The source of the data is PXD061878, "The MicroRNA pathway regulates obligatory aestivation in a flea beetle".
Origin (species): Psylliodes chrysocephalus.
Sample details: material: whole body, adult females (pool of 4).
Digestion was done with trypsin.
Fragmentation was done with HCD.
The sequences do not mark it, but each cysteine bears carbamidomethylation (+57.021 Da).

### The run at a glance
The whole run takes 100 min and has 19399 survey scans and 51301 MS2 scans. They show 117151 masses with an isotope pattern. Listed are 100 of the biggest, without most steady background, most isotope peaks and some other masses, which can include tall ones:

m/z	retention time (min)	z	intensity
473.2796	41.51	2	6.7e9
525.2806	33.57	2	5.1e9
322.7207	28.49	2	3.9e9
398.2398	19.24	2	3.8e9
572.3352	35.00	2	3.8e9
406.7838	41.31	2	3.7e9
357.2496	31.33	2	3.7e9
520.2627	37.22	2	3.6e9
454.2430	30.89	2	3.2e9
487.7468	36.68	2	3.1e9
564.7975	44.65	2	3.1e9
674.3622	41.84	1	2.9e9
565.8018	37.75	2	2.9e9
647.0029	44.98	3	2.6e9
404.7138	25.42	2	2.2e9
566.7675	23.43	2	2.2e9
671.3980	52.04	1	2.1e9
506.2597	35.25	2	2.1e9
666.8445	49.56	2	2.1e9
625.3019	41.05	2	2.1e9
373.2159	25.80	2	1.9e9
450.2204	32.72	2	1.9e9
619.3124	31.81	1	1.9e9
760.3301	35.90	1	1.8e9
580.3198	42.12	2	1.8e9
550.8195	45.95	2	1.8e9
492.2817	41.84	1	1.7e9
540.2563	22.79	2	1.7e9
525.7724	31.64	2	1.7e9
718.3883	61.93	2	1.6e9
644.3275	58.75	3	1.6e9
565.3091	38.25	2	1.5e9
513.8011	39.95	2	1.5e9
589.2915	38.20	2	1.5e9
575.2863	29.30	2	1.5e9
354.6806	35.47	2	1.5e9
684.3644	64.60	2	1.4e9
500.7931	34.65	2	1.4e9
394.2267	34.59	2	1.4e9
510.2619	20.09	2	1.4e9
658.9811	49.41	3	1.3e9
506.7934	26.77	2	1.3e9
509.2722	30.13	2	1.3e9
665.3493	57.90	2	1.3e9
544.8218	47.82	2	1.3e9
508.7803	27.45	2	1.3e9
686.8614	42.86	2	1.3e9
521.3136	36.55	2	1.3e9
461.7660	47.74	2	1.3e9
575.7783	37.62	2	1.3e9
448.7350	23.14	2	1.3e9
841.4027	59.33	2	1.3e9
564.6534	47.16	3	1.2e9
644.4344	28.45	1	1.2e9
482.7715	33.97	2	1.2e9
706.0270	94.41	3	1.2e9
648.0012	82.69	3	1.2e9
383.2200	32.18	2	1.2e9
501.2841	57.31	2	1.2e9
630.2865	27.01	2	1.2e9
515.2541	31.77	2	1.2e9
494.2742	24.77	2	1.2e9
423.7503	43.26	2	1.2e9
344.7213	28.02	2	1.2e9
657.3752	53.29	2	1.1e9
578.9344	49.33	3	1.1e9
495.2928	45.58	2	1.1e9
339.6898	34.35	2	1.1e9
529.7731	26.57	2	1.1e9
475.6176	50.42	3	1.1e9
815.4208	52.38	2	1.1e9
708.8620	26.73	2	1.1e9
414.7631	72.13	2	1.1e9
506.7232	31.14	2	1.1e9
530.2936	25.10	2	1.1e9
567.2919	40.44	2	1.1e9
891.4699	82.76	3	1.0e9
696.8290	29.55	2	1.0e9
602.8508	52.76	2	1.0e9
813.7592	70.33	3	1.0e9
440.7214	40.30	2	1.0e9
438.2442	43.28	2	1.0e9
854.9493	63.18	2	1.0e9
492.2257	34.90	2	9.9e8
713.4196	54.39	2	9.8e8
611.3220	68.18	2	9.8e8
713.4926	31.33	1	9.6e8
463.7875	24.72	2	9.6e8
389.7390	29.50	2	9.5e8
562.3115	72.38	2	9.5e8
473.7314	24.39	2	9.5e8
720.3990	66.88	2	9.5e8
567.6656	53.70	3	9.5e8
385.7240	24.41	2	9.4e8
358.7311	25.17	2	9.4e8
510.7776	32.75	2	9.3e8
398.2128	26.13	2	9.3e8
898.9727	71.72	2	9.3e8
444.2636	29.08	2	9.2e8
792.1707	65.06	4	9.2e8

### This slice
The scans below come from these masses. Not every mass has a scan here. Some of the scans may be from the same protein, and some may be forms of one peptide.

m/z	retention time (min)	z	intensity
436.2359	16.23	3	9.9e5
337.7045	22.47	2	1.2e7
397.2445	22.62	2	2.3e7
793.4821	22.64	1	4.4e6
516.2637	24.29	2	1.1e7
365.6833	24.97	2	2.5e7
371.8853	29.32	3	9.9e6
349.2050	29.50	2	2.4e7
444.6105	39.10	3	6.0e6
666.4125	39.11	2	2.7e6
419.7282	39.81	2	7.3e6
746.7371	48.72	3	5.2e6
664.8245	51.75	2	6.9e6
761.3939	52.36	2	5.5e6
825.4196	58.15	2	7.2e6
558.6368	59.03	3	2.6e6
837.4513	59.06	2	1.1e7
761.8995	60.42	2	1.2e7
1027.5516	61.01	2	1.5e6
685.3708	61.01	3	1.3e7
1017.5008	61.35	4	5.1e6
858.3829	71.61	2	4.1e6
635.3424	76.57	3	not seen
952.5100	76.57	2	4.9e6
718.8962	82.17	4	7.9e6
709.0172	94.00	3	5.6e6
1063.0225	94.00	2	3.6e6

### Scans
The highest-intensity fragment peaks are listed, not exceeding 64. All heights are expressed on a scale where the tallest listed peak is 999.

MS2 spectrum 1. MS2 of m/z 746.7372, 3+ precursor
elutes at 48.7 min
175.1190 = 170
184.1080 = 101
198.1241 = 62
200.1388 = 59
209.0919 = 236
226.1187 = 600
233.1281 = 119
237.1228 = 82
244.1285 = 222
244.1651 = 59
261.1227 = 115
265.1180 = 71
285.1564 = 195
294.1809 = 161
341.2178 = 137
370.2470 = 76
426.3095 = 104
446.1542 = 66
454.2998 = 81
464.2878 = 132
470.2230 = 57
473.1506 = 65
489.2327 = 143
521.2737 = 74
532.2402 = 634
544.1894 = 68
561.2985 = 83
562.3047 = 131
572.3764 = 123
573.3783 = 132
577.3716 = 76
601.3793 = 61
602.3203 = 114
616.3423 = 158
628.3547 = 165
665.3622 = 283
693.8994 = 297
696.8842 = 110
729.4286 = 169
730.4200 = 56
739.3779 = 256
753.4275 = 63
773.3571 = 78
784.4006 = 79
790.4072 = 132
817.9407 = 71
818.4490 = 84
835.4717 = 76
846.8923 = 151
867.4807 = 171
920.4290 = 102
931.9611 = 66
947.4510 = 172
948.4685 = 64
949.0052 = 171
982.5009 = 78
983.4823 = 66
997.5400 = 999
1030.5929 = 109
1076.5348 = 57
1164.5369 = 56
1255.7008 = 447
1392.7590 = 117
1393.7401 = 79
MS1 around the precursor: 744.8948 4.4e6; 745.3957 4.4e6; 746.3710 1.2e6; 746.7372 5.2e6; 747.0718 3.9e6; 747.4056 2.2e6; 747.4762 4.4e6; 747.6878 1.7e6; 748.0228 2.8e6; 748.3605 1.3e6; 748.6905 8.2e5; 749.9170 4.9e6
Candidate sequences:
- DKPYVEIHPQSTILGVGIDR at M+1, confident
From: Hypoxia up-regulated protein 1 (PSYICH_LOCUS4985, A0A9P0CK86)
Peak annotations: 175.1190 y1, 226.1187 b2-H2O, 244.1285 b2, 489.2327 int PYVE, 602.3203 int PYVEI, 616.3423 y6, 628.3547 y12 2+, 665.3622 y18 3+, 696.8842 y13 2+, 729.4286 y7, 739.3779 int PYVEIH, 753.4275 y14 2+, 817.9407 y15 2+, 818.4490 y15 2+ isotope, 867.4807 y16 2+, 949.0052 y17 2+, 982.5009 b8, 997.5400 y18 2+, 1030.5929 y10, 1255.7008 y12, 1392.7590 y13

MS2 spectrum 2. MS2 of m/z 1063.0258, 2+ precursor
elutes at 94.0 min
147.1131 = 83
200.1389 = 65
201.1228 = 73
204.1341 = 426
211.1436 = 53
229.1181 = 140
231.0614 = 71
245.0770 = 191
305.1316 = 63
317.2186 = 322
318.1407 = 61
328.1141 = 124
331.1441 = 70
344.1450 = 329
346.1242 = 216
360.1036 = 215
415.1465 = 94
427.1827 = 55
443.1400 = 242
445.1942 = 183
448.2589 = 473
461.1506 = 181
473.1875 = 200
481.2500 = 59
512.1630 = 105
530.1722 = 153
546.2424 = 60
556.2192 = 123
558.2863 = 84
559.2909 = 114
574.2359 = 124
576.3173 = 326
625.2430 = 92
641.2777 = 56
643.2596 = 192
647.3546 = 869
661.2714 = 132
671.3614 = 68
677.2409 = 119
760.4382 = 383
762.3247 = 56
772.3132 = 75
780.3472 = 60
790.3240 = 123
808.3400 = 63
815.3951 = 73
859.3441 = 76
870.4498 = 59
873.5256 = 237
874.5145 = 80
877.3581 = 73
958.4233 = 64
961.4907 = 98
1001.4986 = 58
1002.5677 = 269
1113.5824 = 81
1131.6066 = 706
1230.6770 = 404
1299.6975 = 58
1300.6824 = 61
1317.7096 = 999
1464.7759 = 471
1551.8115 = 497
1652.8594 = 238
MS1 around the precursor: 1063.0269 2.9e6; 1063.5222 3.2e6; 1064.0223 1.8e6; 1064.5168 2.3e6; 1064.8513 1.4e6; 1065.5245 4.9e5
Candidate sequences:
- IDDETSFSVEELIAQMLGK, confident
From: Hypoxia up-regulated protein 1 (PSYICH_LOCUS4985, A0A9P0CK86)
Peak annotations: 147.1131 y1, 201.1228 a2, 204.1341 y2, 229.1181 b2, 231.0614 int DD, 245.0770 int DE, 317.2186 y3, 328.1141 int DET-H2O, 331.1441 int AQM, 344.1450 b3, 346.1242 int DET, 360.1036 int DDE, 445.1942 a4, 448.2589 y4, 461.1506 int DDET, 473.1875 b4, 546.2424 a5, 559.2909 y5-NH3, 574.2359 b5, 576.3173 y5, 643.2596 b6-H2O, 647.3546 y6, 661.2714 b6, 760.4382 y7, 780.3472 a7, 790.3240 b7-H2O, 808.3400 b7, 873.5256 y8, 877.3581 b8-H2O, 1002.5677 y9, 1131.6066 y10, 1230.6770 y11, 1299.6975 y12-H2O, 1300.6824 y12-NH3, 1317.7096 y12, 1464.7759 y13, 1551.8115 y14, 1652.8594 y15

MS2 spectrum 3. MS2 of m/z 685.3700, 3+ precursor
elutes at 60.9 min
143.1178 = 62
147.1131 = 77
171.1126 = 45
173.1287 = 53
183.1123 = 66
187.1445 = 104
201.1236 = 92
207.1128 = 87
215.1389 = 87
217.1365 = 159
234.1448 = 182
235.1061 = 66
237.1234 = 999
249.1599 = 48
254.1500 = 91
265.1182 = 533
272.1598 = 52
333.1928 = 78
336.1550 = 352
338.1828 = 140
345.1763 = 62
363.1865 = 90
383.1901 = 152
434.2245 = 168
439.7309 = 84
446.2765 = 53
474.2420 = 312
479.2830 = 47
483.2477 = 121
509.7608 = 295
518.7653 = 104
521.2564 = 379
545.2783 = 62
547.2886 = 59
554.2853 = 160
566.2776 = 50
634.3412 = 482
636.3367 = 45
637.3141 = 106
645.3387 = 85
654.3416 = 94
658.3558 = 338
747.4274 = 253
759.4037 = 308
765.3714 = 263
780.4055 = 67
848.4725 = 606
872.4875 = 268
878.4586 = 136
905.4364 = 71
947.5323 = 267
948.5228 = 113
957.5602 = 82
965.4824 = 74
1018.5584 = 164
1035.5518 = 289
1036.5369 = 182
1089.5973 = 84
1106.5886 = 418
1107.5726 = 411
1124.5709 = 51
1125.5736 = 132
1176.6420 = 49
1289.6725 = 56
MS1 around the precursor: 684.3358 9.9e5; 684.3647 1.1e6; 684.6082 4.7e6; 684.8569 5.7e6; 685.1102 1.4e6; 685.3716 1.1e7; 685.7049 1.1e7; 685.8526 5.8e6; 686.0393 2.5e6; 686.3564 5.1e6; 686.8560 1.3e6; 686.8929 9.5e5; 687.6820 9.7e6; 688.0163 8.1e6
Candidate sequences:
- TVHPMAQLSAAVTILSAESK, confident
From: Citrate synthase (PSYICH_LOCUS9593, A0A9P0GCZ5)
Peak annotations: 143.1178 int AV-CO, 147.1131 y1, 171.1126 int AV, 173.1287 a2, 183.1123 b2-H2O, 187.1445 int TI-CO, 201.1236 b2, 215.1389 int TI, 234.1448 y2, 254.1500 int LSA-H2O, 272.1598 int LSA, 338.1828 b3, 345.1763 y3-H2O, 363.1865 y3, 383.1901 b7 2+, 434.2245 y4, 439.7309 b8 2+, 474.2420 b9-H2O 2+, 483.2477 b9 2+, 509.7608 b10-H2O 2+, 518.7653 b10 2+, 521.2564 y5, 545.2783 b11-H2O 2+, 554.2853 b11 2+, 566.2776 b5, 634.3412 y6, 637.3141 b6, 645.3387 b13-H2O 2+, 654.3416 b13 2+, 747.4274 y7, 765.3714 b7, 848.4725 y8, 878.4586 b8, 947.5323 y9, 965.4824 b9, 1036.5369 b10, 1107.5726 b11, 1176.6420 y12, 1289.6725 b13-H2O
Likely interfering peptide: TYAYLTPDLWK [z=2] - 265.1182 b2, 333.1928 y2, 336.1550 b3, 446.2765 y3, 658.3558 y5, 759.4037 y6, 872.4875 y7, 1035.5518 y8, 1106.5886 y9

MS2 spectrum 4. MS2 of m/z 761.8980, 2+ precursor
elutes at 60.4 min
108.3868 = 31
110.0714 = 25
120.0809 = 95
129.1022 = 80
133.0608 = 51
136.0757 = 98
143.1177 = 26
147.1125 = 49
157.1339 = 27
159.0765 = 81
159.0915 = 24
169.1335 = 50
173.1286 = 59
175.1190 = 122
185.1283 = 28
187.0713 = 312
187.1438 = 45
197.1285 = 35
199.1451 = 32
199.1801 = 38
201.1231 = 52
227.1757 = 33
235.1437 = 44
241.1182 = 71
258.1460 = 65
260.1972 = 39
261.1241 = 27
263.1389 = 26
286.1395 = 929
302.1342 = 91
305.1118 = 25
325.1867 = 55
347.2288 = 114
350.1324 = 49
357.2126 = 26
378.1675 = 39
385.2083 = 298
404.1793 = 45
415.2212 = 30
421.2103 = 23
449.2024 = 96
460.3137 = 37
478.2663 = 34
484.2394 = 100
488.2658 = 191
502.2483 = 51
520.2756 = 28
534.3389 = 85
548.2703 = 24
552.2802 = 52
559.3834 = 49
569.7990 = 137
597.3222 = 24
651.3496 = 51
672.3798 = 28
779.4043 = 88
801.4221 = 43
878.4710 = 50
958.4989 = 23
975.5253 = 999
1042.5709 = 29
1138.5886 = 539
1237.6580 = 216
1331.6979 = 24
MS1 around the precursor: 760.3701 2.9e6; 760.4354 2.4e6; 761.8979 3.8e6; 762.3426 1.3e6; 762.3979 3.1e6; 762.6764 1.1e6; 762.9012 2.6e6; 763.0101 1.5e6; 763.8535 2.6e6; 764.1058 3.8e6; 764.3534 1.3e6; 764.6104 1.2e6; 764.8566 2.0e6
Candidate sequences:
- DAVVYPVQVTFER, confident
From: Hypoxia up-regulated protein 1 (PSYICH_LOCUS4985, A0A9P0CK86)
Peak annotations: 120.0809 F immonium, 136.0757 Y immonium, 159.0765 a2, 169.1335 int PV-CO, 173.1286 int VT-CO, 175.1190 y1, 187.0713 b2, 197.1285 int PV, 199.1451 int VV, 201.1231 int VT, 235.1437 int VY-CO, 258.1460 a3, 261.1241 int YP, 263.1389 int VY, 286.1395 b3, 325.1867 int PVQ, 357.2126 a4, 378.1675 int TFE, 385.2083 b4, 488.2658 y8 2+, 520.2756 a5, 548.2703 b5, 552.2802 y4, 569.7990 y9 2+, 651.3496 y5, 779.4043 y6, 878.4710 y7, 958.4989 y8-NH3, 975.5253 y8, 1138.5886 y9, 1237.6580 y10
Likely interfering peptide: DCGGCWAFSTTGAIEGAHFIK [z=3] - 147.1125 y1, 260.1972 y2, 672.3798 y6, 801.4221 y7, 1042.5709 y10, 1331.6979 y13

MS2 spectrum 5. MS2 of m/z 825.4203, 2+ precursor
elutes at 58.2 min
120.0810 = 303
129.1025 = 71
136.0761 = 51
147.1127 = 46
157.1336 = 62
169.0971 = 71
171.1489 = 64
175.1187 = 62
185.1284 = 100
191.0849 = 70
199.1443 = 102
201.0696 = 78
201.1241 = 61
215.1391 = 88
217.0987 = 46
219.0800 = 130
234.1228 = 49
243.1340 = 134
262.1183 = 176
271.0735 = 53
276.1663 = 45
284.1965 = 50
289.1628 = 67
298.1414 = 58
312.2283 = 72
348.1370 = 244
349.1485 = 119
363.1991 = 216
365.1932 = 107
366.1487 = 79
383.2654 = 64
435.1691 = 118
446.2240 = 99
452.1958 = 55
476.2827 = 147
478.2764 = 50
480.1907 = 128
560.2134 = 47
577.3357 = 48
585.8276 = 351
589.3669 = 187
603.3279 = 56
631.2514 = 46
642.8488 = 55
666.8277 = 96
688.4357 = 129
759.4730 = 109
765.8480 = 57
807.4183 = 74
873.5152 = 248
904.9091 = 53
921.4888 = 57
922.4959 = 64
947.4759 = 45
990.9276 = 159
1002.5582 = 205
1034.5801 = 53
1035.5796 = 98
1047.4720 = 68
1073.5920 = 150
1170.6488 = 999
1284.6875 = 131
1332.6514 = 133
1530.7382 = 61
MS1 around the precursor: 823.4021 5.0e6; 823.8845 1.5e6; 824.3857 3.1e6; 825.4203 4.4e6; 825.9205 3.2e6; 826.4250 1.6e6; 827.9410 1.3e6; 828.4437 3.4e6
Candidate sequences:
- MSFNPAENAVLLSTR, confident
From: Coatomer subunit alpha (PSYICH_LOCUS14962, A0A9P0GIN8)
Peak annotations: 120.0810 F immonium, 169.0971 int PA, 175.1187 y1, 191.0849 a2, 201.0696 b2-H2O, 201.1241 int LS, 219.0800 b2, 234.1228 int FN-CO, 262.1183 int FN, 276.1663 y2, 284.1965 int AVL, 298.1414 int PAE, 348.1370 b3-H2O, 349.1485 int SFN, 363.1991 y3, 366.1487 b3, 452.1958 a4, 476.2827 y4, 480.1907 b4, 560.2134 b5-NH3, 585.8276 y11 2+, 589.3669 y5, 631.2514 b6-NH3, 642.8488 y12 2+, 688.4357 y6, 759.4730 y7, 873.5152 y8, 1002.5582 y9, 1073.5920 y10, 1170.6488 y11, 1284.6875 y12

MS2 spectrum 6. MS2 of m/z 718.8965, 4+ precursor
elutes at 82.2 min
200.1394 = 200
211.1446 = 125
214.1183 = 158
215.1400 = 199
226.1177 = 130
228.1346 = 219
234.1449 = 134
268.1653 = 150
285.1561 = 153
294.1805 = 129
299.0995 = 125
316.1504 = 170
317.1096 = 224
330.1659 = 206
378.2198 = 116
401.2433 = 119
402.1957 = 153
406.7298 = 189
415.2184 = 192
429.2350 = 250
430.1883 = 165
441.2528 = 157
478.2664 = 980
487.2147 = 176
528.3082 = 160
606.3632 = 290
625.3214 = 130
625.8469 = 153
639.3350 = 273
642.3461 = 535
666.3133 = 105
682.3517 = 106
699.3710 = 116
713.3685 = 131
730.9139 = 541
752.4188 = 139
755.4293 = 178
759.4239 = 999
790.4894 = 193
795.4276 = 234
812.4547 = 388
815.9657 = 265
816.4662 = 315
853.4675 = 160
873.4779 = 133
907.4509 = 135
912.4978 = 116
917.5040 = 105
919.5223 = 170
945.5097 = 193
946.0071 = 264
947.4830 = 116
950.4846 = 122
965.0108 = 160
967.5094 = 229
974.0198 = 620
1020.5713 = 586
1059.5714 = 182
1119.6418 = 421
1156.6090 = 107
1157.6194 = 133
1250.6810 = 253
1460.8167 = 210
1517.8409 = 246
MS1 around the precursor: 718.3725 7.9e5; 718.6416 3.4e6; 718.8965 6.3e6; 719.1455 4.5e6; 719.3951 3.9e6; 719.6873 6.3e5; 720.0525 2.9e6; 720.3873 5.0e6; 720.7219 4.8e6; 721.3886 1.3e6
Candidate sequences: unassigned

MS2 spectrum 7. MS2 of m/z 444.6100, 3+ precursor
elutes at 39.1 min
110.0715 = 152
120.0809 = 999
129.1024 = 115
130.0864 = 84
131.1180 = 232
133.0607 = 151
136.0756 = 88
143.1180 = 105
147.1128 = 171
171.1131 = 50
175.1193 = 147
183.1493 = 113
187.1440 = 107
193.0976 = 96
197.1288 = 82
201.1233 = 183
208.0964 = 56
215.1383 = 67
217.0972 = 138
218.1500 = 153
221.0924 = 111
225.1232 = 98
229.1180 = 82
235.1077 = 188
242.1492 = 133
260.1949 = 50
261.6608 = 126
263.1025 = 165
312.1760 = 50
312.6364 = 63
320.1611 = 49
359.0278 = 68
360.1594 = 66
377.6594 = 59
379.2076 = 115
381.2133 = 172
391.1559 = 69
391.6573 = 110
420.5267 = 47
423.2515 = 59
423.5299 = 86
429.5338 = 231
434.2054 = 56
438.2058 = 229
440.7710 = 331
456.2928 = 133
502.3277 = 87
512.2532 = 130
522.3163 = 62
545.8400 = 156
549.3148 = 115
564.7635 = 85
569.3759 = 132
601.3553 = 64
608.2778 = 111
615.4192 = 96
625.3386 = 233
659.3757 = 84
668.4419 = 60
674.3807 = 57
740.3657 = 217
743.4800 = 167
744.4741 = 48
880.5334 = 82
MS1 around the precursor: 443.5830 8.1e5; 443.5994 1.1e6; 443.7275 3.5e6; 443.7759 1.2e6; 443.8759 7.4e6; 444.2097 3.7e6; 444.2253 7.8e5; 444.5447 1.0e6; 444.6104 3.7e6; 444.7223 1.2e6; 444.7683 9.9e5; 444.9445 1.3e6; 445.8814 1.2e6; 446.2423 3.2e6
Candidate sequences:
- LQPIHQILTLR, confident
From: Coatomer subunit alpha (PSYICH_LOCUS14962, A0A9P0GIN8)
Peak annotations: 110.0715 H immonium, 175.1193 y1, 225.1232 b2-NH3, 242.1492 b2, 440.7710 y7 2+, 502.3277 y4, 545.8400 y9 2+, 601.3553 y10-NH3 2+, 615.4192 y5, 743.4800 y6, 880.5334 y7

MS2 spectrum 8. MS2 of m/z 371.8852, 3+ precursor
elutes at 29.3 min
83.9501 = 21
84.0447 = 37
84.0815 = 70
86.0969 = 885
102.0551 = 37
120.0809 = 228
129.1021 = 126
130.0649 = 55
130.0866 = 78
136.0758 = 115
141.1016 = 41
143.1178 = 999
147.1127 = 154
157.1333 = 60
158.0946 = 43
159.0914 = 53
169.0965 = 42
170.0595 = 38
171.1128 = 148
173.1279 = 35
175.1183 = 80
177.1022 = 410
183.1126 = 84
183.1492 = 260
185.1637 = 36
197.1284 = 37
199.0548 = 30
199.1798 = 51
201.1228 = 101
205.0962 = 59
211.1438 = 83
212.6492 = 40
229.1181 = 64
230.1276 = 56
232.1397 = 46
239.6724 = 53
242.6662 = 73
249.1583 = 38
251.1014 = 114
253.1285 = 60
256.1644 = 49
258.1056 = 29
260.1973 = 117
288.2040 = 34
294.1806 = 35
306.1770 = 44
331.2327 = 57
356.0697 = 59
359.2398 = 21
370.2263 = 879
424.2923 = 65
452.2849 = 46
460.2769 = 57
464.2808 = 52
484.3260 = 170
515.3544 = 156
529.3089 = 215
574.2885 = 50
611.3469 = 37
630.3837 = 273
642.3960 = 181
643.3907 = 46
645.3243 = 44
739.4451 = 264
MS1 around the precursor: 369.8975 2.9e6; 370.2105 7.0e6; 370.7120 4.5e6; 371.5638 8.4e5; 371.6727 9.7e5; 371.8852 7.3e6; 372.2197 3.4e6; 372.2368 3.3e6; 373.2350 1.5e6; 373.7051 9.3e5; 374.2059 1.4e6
Candidate sequences:
- GIGFPIERPK, confident
From: Citrate synthase (PSYICH_LOCUS9593, A0A9P0GCZ5)
Peak annotations: 84.0447 E-H2O immonium, 84.0815 K-NH3 immonium, 86.0969 L/I immonium, 102.0551 E immonium, 120.0809 F immonium, 129.1021 y1-H2O, 130.0866 y1-NH3, 143.1178 a2, 147.1127 y1, 171.1128 b2, 177.1022 int GF-CO, 183.1492 int PI-CO, 205.0962 int GF, 211.1438 int PI, 370.2263 y6 2+, 529.3089 y4, 642.3960 y5, 739.4451 y6

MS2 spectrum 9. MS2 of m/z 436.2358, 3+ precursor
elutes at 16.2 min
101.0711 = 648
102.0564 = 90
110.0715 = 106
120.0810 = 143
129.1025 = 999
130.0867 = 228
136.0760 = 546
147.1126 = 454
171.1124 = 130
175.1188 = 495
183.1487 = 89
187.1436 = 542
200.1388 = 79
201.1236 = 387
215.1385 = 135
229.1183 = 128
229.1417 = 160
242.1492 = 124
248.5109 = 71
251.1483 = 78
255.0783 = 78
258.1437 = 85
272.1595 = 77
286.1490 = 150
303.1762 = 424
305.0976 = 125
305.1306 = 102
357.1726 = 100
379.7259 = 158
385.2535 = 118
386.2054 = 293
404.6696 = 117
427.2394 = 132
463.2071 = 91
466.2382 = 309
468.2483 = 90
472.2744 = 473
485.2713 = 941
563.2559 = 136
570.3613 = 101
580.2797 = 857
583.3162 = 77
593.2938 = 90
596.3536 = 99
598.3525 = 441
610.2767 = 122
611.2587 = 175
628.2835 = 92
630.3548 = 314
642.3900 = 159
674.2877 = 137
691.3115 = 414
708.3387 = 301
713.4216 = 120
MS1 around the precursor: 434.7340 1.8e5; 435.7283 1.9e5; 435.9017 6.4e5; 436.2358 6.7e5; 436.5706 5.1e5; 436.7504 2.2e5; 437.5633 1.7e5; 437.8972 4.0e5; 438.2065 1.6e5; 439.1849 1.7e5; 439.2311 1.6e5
Candidate sequences:
- KQEVLQNYQR at M+1, confident
From: Ribosomal protein L19 (PSYICH_LOCUS12467, A0A9P0GKA8)
Peak annotations: 101.0711 Q immonium, 136.0760 Y immonium, 175.1188 y1, 201.1236 int EV-CO, 229.1183 int EV, 242.1492 int LQ, 286.1490 y2-NH3, 303.1762 y2, 357.1726 int QEV, 386.2054 b3, 466.2382 y3, 468.2483 b4-NH3, 485.2713 b4, 563.2559 y4-NH3, 570.3613 a5, 580.2797 y4, 598.3525 b5, 691.3115 y5-NH3, 708.3387 y5

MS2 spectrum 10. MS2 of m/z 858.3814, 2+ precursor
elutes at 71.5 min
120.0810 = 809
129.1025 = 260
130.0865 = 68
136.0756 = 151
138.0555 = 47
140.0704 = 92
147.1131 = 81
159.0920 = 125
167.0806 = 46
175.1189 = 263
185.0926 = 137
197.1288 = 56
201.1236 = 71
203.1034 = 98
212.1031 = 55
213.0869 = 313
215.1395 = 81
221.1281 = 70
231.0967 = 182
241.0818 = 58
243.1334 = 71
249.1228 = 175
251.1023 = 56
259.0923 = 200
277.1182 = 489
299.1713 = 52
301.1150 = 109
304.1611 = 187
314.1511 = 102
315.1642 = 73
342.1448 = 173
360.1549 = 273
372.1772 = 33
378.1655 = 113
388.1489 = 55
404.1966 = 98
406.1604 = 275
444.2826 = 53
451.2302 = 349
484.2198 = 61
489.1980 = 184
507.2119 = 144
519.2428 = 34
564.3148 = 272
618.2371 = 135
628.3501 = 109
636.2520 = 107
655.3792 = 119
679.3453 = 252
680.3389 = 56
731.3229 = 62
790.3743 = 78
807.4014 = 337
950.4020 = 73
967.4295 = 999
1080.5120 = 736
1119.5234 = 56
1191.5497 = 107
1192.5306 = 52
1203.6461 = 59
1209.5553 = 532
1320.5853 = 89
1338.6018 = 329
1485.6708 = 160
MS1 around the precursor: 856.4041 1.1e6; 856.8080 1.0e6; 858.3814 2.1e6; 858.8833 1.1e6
Candidate sequences:
- ETFEELCQDLFER, confident
From: Hypoxia up-regulated protein 1 (PSYICH_LOCUS4985, A0A9P0CK86)
Peak annotations: 120.0810 F immonium, 175.1189 y1, 203.1034 a2, 213.0869 b2-H2O, 215.1395 int EL-CO, 221.1281 int TF-CO, 231.0967 b2, 241.0818 int EE-H2O, 243.1334 int EL, 249.1228 int TF, 259.0923 int EE, 277.1182 int FE, 304.1611 y2, 360.1549 b3-H2O, 372.1772 int EEL, 378.1655 b3, 388.1489 int FEE-H2O, 406.1604 int FEE, 451.2302 y3, 484.2198 y7 2+, 489.1980 b4-H2O, 507.2119 b4, 519.2428 int FEEL, 564.3148 y4, 618.2371 b5-H2O, 636.2520 b5, 679.3453 y5, 731.3229 b6-H2O, 790.3743 y6-NH3, 807.4014 y6, 950.4020 y7-NH3, 967.4295 y7, 1080.5120 y8, 1191.5497 y9-H2O, 1192.5306 y9-NH3, 1209.5553 y9, 1320.5853 y10-H2O, 1338.6018 y10, 1485.6708 y11

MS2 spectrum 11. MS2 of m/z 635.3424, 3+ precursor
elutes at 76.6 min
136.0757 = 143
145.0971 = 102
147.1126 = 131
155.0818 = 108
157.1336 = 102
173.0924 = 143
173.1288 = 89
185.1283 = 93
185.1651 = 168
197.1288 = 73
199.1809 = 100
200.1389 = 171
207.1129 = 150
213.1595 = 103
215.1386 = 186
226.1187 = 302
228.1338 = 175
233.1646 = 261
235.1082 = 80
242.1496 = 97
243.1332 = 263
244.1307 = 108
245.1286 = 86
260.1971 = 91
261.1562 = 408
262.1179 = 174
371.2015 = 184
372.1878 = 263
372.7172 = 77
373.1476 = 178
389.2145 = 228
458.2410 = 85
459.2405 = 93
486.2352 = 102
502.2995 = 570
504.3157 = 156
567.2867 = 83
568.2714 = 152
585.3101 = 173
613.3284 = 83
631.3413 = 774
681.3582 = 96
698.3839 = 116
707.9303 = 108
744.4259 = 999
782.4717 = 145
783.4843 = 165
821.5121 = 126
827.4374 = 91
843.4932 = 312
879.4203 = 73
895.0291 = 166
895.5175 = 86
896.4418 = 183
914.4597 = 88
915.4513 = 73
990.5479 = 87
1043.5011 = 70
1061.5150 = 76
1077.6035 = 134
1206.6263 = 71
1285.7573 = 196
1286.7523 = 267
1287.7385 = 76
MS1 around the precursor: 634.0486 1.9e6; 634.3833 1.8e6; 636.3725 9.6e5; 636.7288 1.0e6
Candidate sequences:
- ATALNNLESFVIEIQNK, confident
From: Hypoxia up-regulated protein 1 (PSYICH_LOCUS4985, A0A9P0CK86)
Peak annotations: 145.0971 a2, 147.1126 y1, 155.0818 b2-H2O, 157.1336 int AL-CO, 173.0924 b2, 185.1283 int AL, 185.1651 int VI-CO, 200.1389 int LN-CO, 207.1129 int SF-CO, 213.1595 int VI, 215.1386 int LE-CO, 226.1187 b3-H2O, 228.1338 int LN, 235.1082 int SF, 242.1496 int IQ, 243.1332 int LE, 244.1307 b3, 261.1562 y2, 371.2015 y3-H2O, 372.1878 y3-NH3, 372.7172 y6 2+, 389.2145 y3, 502.2995 y4, 567.2867 b6-H2O, 568.2714 b6-NH3, 613.3284 y5-H2O, 631.3413 y5, 681.3582 b7-NH3, 698.3839 b7, 744.4259 y6, 843.4932 y7, 896.4418 b9-H2O, 914.4597 b9, 1077.6035 y9, 1206.6263 y10

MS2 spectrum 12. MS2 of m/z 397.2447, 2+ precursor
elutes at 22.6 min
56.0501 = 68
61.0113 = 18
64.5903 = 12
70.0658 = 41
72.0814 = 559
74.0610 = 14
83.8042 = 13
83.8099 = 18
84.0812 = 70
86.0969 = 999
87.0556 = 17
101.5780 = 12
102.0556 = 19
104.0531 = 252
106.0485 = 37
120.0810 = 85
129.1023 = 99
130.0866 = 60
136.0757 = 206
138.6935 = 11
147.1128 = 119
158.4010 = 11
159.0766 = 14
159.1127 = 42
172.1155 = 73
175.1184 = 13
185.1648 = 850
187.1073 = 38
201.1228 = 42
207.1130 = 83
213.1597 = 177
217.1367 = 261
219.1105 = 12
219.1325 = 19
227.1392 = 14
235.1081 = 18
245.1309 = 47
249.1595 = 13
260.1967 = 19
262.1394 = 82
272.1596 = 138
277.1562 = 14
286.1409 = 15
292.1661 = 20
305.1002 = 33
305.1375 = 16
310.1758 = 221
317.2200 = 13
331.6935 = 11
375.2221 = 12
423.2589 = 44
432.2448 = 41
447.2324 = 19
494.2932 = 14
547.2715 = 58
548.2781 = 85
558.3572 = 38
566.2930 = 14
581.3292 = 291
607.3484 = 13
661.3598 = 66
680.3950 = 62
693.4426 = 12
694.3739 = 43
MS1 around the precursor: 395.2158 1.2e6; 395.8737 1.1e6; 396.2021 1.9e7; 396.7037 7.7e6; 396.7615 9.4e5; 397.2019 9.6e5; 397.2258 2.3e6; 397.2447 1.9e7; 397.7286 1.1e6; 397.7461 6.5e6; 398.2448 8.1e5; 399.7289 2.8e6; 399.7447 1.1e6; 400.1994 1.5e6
Candidate sequences:
- LVSAIYK, confident
From: Citrate synthase (PSYICH_LOCUS9593, A0A9P0GCZ5)
Peak annotations: 72.0814 V immonium, 84.0812 K-NH3 immonium, 86.0969 L/I immonium, 129.1023 y1-H2O, 130.0866 y1-NH3, 136.0757 Y immonium, 147.1128 y1, 159.0766 int SA, 159.1127 int VS-CO, 185.1648 a2, 187.1073 int VS, 213.1597 b2, 249.1595 int IY-CO, 272.1596 int SAI, 277.1562 int IY, 292.1661 y2-H2O, 310.1758 y2, 331.6935 y6-H2O 2+, 423.2589 y3, 494.2932 y4, 581.3292 y5, 680.3950 y6

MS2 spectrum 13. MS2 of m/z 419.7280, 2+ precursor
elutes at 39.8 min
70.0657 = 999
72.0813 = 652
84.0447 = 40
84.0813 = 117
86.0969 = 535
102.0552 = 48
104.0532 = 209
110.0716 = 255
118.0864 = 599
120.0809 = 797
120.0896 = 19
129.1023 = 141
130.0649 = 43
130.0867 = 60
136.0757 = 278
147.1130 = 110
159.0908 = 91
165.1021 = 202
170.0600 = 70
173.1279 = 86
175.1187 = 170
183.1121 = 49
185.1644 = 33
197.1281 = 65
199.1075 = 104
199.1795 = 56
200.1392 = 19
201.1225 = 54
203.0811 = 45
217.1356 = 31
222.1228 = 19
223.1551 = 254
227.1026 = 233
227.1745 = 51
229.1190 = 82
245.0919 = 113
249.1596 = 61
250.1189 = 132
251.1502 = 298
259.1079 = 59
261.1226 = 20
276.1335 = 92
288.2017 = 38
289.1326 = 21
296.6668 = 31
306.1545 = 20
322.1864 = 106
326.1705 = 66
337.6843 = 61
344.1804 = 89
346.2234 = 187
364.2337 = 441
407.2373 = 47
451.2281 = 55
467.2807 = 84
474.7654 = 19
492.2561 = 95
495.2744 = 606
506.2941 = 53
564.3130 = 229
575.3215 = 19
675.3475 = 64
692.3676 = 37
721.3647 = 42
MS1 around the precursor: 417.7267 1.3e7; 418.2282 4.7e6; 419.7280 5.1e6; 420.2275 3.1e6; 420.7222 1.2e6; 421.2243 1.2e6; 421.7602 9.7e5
Candidate sequences:
- HILMPEV, fairly confident
From: Phosphatidate cytidylyltransferase (PSYICH_LOCUS9306, A0A9P0CYR5)
Peak annotations: 70.0657 P immonium, 72.0813 V immonium, 84.0447 E-H2O immonium, 86.0969 L/I immonium, 102.0552 E immonium, 104.0532 M immonium, 110.0716 H immonium, 118.0864 y1, 199.1075 int PE-CO, 199.1795 int IL-CO, 223.1551 a2, 227.1026 int PE, 227.1745 int IL, 229.1190 y2-H2O, 251.1502 b2, 296.6668 b5 2+, 326.1705 y3-H2O, 344.1804 y3, 346.2234 b3-H2O, 364.2337 b3, 467.2807 a4, 495.2744 b4, 721.3647 b6

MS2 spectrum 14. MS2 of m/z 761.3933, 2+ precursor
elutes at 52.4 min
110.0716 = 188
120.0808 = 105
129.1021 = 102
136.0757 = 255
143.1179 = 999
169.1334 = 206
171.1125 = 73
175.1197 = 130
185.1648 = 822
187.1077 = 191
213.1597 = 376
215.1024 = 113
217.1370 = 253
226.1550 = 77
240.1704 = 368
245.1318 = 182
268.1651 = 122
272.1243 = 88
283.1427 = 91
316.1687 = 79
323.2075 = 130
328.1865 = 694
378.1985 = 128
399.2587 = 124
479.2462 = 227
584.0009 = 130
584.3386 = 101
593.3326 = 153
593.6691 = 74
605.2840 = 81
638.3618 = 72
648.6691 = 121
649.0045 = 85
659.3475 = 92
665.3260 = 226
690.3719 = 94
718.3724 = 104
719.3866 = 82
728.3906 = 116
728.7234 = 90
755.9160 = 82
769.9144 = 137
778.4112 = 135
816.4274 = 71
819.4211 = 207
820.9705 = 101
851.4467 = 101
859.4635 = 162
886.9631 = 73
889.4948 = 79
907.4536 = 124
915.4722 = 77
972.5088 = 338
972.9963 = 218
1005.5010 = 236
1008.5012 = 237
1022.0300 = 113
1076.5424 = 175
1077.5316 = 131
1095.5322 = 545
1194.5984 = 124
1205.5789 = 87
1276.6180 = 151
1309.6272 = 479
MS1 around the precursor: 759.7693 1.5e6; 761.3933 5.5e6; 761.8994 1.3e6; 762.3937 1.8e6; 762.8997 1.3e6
Candidate sequences:
- LVDVSTELWTSGSK, confident
From: C-type lectin domain-containing protein (PSYICH_LOCUS345, A0A9P0G637)
Peak annotations: 129.1021 y1-H2O, 185.1648 a2, 213.1597 b2, 328.1865 b3, 378.1985 y4, 479.2462 y5, 665.3260 y6, 778.4112 y7, 907.4536 y8, 1008.5012 y9, 1077.5316 y10-H2O, 1095.5322 y10, 1194.5984 y11, 1309.6272 y12

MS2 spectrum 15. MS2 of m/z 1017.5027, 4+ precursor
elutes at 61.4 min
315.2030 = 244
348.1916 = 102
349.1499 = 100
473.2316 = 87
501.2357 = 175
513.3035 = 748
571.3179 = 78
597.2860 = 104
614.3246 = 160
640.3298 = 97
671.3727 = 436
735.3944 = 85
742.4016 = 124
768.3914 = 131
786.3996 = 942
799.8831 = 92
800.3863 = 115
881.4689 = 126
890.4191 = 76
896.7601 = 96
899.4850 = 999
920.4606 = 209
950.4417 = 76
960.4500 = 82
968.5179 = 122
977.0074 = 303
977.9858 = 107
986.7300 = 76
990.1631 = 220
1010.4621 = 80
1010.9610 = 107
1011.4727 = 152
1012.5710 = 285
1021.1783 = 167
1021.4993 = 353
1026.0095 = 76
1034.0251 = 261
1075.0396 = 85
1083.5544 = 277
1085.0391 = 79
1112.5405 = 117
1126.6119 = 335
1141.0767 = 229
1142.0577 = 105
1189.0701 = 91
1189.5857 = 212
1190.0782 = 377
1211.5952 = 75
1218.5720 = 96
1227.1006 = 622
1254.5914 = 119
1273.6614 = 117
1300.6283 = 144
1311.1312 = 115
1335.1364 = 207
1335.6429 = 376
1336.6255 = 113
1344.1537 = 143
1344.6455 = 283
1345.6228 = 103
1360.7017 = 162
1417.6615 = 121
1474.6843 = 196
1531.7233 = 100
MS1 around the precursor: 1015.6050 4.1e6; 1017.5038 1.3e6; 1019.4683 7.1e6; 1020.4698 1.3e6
Candidate sequences: not identified

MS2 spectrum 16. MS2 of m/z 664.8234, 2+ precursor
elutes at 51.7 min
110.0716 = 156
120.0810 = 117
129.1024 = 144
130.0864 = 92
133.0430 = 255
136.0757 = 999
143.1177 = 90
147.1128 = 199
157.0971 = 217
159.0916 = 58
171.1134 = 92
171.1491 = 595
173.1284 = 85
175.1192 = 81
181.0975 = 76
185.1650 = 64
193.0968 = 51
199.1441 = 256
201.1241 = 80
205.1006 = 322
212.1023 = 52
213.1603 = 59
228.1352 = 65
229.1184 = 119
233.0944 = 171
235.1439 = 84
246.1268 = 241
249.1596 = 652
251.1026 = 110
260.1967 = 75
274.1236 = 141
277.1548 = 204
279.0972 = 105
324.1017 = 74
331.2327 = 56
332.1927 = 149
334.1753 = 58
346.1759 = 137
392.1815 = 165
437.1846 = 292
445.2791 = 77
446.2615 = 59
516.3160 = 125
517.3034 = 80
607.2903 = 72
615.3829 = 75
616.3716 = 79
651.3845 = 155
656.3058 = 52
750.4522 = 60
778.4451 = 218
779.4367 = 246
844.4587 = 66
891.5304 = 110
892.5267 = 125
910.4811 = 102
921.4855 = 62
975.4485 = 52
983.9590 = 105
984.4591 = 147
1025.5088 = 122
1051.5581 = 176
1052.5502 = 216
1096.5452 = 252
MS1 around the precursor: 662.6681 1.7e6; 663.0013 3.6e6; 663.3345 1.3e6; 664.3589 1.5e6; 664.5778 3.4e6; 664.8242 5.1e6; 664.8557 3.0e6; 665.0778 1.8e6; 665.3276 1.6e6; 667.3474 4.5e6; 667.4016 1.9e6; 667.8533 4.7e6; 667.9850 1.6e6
Candidate sequences:
- TMADCVSLYLR, confident
From: Cullin family profile domain-containing protein (PSYICH_LOCUS5589, A0A9P0CU07)
Peak annotations: 133.0430 C(cam) immonium, 136.0757 Y immonium, 175.1192 y1, 205.1006 a2, 233.0944 b2, 651.3845 y5, 656.3058 prec-NH3 2+, 750.4522 y6, 910.4811 y7, 1025.5088 y8, 1096.5452 y9
Likely interfering peptide: LYCIYVAIGQK [z=2] - 147.1128 y1, 277.1548 b2, 332.1927 y3, 437.1846 b3, 445.2791 y4, 516.3160 y5, 615.3829 y6, 778.4451 y7, 891.5304 y8, 1051.5581 y9

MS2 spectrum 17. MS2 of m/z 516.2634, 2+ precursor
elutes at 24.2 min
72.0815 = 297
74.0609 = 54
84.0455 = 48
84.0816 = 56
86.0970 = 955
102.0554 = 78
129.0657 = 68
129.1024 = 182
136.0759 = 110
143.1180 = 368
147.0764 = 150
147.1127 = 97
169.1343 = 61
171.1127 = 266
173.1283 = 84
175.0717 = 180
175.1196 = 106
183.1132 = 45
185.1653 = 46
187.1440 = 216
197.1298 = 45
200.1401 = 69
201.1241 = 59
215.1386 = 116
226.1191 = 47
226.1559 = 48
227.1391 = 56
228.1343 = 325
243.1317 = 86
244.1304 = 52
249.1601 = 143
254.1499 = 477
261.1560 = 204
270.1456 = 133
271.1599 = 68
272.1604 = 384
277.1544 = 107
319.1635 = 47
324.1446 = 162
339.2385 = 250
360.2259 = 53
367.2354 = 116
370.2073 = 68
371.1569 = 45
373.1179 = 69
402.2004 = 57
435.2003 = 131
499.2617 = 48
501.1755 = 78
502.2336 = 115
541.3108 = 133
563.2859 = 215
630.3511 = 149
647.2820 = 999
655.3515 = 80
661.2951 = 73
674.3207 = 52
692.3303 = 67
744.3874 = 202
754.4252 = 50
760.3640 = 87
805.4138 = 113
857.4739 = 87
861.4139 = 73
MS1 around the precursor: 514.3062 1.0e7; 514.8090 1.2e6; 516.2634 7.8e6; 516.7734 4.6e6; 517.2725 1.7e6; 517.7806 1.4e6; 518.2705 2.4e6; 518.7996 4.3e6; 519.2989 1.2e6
Candidate sequences:
- GLTIPDCQK, confident
From: Citrate synthase (PSYICH_LOCUS9593, A0A9P0GCZ5)
Peak annotations: 74.0609 T immonium, 84.0455 Q-NH3 immonium, 84.0816 K-NH3 immonium, 86.0970 L/I immonium, 129.1024 y1-H2O, 143.1180 a2, 147.1127 y1, 171.1127 b2, 187.1440 int LT-CO, 197.1298 int LT-H2O, 215.1386 int LT, 254.1499 b3-H2O, 272.1604 b3, 324.1446 y5 2+, 367.2354 b4-H2O, 373.1179 int PDC, 435.2003 y3, 501.1755 int PDCQ, 647.2820 y5, 760.3640 y6, 861.4139 y7
Likely interfering peptide: AGVLEPTMSK [z=2] - 129.0657 b2, 228.1343 b3, 563.2859 y5, 692.3303 y6, 805.4138 y7

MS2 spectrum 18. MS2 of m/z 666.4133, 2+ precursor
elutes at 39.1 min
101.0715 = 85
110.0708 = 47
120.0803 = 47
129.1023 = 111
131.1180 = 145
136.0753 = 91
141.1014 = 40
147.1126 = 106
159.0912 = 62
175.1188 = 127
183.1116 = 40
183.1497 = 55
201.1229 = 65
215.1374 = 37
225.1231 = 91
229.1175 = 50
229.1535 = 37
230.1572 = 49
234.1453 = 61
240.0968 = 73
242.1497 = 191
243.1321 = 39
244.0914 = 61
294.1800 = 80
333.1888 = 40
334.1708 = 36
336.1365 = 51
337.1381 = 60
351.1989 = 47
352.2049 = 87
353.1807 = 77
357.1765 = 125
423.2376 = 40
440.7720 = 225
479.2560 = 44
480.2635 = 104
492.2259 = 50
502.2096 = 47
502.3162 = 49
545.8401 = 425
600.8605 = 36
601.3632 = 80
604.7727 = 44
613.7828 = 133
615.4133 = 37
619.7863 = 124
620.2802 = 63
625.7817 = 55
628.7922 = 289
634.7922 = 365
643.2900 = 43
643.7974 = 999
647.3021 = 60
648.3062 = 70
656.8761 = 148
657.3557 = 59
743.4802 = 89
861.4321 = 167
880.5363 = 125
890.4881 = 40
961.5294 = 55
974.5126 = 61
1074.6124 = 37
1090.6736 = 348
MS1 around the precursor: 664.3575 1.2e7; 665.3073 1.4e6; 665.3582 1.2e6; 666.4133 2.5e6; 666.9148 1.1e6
The same neutral mass as scan 7, in a different charge state and at about the same time. Recurring here: that scan's b2, y1, y5, y6, y7, y7 2+ and y9 2+.
Candidate sequences:
- LQPIHQILTLR, confident
From: Coatomer subunit alpha (PSYICH_LOCUS14962, A0A9P0GIN8)
Peak annotations: 101.0715 Q immonium, 110.0708 H immonium, 175.1188 y1, 225.1231 b2-NH3, 242.1497 b2, 440.7720 y7 2+, 545.8401 y9 2+, 600.8605 y10-H2O 2+, 615.4133 y5, 743.4802 y6, 880.5363 y7, 1090.6736 y9

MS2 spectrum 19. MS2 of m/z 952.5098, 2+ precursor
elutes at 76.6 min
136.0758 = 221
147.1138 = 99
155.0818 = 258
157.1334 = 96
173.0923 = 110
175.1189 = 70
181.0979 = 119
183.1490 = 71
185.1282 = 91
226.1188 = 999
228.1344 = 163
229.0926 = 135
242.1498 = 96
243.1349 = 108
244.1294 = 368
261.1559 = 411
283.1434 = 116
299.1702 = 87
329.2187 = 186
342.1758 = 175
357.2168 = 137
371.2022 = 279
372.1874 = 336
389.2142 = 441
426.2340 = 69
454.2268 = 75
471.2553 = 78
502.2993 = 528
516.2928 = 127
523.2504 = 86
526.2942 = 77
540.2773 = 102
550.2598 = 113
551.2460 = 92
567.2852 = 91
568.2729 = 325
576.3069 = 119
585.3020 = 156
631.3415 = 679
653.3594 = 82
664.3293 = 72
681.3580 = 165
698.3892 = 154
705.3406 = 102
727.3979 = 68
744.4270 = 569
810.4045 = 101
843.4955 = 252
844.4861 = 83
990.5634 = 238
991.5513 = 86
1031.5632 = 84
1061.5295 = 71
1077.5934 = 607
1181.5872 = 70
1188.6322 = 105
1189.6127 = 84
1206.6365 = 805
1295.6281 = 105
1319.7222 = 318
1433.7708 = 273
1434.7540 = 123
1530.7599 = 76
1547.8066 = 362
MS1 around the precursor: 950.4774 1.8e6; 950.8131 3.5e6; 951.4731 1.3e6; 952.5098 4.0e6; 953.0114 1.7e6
The same neutral mass as scan 11, at another charge and at about the same time. The peaks in common include scan 11's y2, y3, y4, y5, y6, y7, y9 and y10.
Candidate sequences:
- ATALNNLESFVIEIQNK, confident
From: Hypoxia up-regulated protein 1 (PSYICH_LOCUS4985, A0A9P0CK86)
Peak annotations: 147.1138 y1, 155.0818 b2-H2O, 157.1334 int AL-CO, 173.0923 b2, 185.1282 int AL, 226.1188 b3-H2O, 228.1344 int LN, 229.0926 int NN, 242.1498 int IQ, 243.1349 int LE, 244.1294 b3, 261.1559 y2, 299.1702 int ALN, 329.2187 a4, 342.1758 int LNN, 357.2168 b4, 371.2022 y3-H2O, 372.1874 y3-NH3, 389.2142 y3, 454.2268 b5-NH3, 471.2553 b5, 502.2993 y4, 567.2852 b6-H2O, 568.2729 b6-NH3, 585.3020 b6, 631.3415 y5, 681.3580 b7-NH3, 698.3892 b7, 727.3979 y6-NH3, 744.4270 y6, 810.4045 b8-NH3, 843.4955 y7, 990.5634 y8, 1061.5295 b10, 1077.5934 y9, 1188.6322 y10-H2O, 1189.6127 y10-NH3, 1206.6365 y10, 1319.7222 y11, 1433.7708 y12, 1547.8066 y13

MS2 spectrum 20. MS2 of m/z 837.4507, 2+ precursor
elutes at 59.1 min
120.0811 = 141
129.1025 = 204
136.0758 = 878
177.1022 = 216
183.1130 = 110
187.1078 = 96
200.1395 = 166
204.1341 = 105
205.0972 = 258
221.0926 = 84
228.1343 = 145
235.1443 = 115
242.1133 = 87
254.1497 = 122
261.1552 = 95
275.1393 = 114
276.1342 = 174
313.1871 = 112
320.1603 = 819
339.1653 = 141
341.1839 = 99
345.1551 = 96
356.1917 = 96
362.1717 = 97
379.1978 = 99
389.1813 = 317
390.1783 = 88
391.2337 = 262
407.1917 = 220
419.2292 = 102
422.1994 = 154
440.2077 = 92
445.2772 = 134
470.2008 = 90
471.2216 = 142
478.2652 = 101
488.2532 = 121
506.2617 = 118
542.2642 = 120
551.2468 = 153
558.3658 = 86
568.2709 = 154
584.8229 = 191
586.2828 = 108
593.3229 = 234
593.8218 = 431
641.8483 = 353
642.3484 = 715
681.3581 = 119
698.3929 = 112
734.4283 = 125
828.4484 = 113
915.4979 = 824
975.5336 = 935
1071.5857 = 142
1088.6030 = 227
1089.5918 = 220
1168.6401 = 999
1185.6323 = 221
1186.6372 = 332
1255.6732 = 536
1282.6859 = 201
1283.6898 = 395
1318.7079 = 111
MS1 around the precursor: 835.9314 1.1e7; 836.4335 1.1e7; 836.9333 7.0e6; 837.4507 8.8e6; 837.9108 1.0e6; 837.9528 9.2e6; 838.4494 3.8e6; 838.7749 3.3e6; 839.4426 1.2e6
Candidate sequences:
- VGYVSPGVPMEIALNK, confident
From: Hypoxia up-regulated protein 1 (PSYICH_LOCUS4985, A0A9P0CK86)
Peak annotations: 129.1025 a2, 136.0758 Y immonium, 242.1133 int SPG, 254.1497 int PGV, 261.1552 y2, 320.1603 b3, 341.1839 int VSPG, 391.2337 a4, 407.1917 int GYVS, 419.2292 b4, 445.2772 y4, 478.2652 a5, 488.2532 b5-H2O, 506.2617 b5, 542.2642 int PMEIA, 558.3658 y5, 584.8229 y11 2+, 828.4484 prec-H2O 2+, 915.4979 y8, 1071.5857 y10, 1168.6401 y11, 1255.6732 y12

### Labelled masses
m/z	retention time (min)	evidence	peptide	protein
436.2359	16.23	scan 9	KQEVLQNYQR at M+1	Ribosomal protein L19 (A0A9P0GKA8)
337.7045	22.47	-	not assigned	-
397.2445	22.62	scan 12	LVSAIYK	Citrate synthase (A0A9P0GCZ5)
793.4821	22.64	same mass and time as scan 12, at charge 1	LVSAIYK	Citrate synthase (A0A9P0GCZ5)
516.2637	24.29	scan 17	GLTIPDCQK	Citrate synthase (A0A9P0GCZ5)
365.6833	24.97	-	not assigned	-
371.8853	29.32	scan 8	GIGFPIERPK	Citrate synthase (A0A9P0GCZ5)
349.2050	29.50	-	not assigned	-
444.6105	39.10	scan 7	LQPIHQILTLR	Coatomer subunit alpha (A0A9P0GIN8)
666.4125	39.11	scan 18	LQPIHQILTLR	Coatomer subunit alpha (A0A9P0GIN8)
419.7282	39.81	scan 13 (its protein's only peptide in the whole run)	HILMPEV	Phosphatidate cytidylyltransferase (A0A9P0CYR5) (rests on one peptide)
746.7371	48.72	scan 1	DKPYVEIHPQSTILGVGIDR at M+1	Hypoxia up-regulated protein 1 (A0A9P0CK86)
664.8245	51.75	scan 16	TMADCVSLYLR	Cullin family profile domain-containing protein (A0A9P0CU07)
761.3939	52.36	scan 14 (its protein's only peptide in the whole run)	LVDVSTELWTSGSK	C-type lectin domain-containing protein (A0A9P0G637) (rests on one peptide)
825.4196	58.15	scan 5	MSFNPAENAVLLSTR	Coatomer subunit alpha (A0A9P0GIN8)
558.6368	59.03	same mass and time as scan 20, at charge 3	VGYVSPGVPMEIALNK	Hypoxia up-regulated protein 1 (A0A9P0CK86)
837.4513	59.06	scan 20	VGYVSPGVPMEIALNK	Hypoxia up-regulated protein 1 (A0A9P0CK86)
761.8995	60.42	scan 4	DAVVYPVQVTFER	Hypoxia up-regulated protein 1 (A0A9P0CK86)
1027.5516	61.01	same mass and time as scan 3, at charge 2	TVHPMAQLSAAVTILSAESK	Citrate synthase (A0A9P0GCZ5)
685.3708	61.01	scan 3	TVHPMAQLSAAVTILSAESK	Citrate synthase (A0A9P0GCZ5)
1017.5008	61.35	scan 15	not assigned	-
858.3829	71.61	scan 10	ETFEELCQDLFER	Hypoxia up-regulated protein 1 (A0A9P0CK86)
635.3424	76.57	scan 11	ATALNNLESFVIEIQNK	Hypoxia up-regulated protein 1 (A0A9P0CK86)
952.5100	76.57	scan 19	ATALNNLESFVIEIQNK	Hypoxia up-regulated protein 1 (A0A9P0CK86)
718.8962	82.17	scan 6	not assigned	-
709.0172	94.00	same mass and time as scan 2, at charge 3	IDDETSFSVEELIAQMLGK	Hypoxia up-regulated protein 1 (A0A9P0CK86)
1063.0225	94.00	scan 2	IDDETSFSVEELIAQMLGK	Hypoxia up-regulated protein 1 (A0A9P0CK86)

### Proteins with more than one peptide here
- Scans 1, 2, 4, 10, 11, 19 and 20: 6 peptides of Hypoxia up-regulated protein 1 (PSYICH_LOCUS4985, A0A9P0CK86). These scans cover residues 37-52, 128-146, 242-261, 337-349, 429-441 and 683-699 of its 930 residues.
- Scans 3, 8, 12 and 17: 4 peptides of Citrate synthase (PSYICH_LOCUS9593, A0A9P0GCZ5). These scans cover residues 83-91, 149-168, 365-371 and 430-439 of its 674 residues.
- Scans 5, 7 and 18: 2 peptides of Coatomer subunit alpha (PSYICH_LOCUS14962, A0A9P0GIN8). These scans cover residues 370-384 and 1094-1104 of its 1220 residues.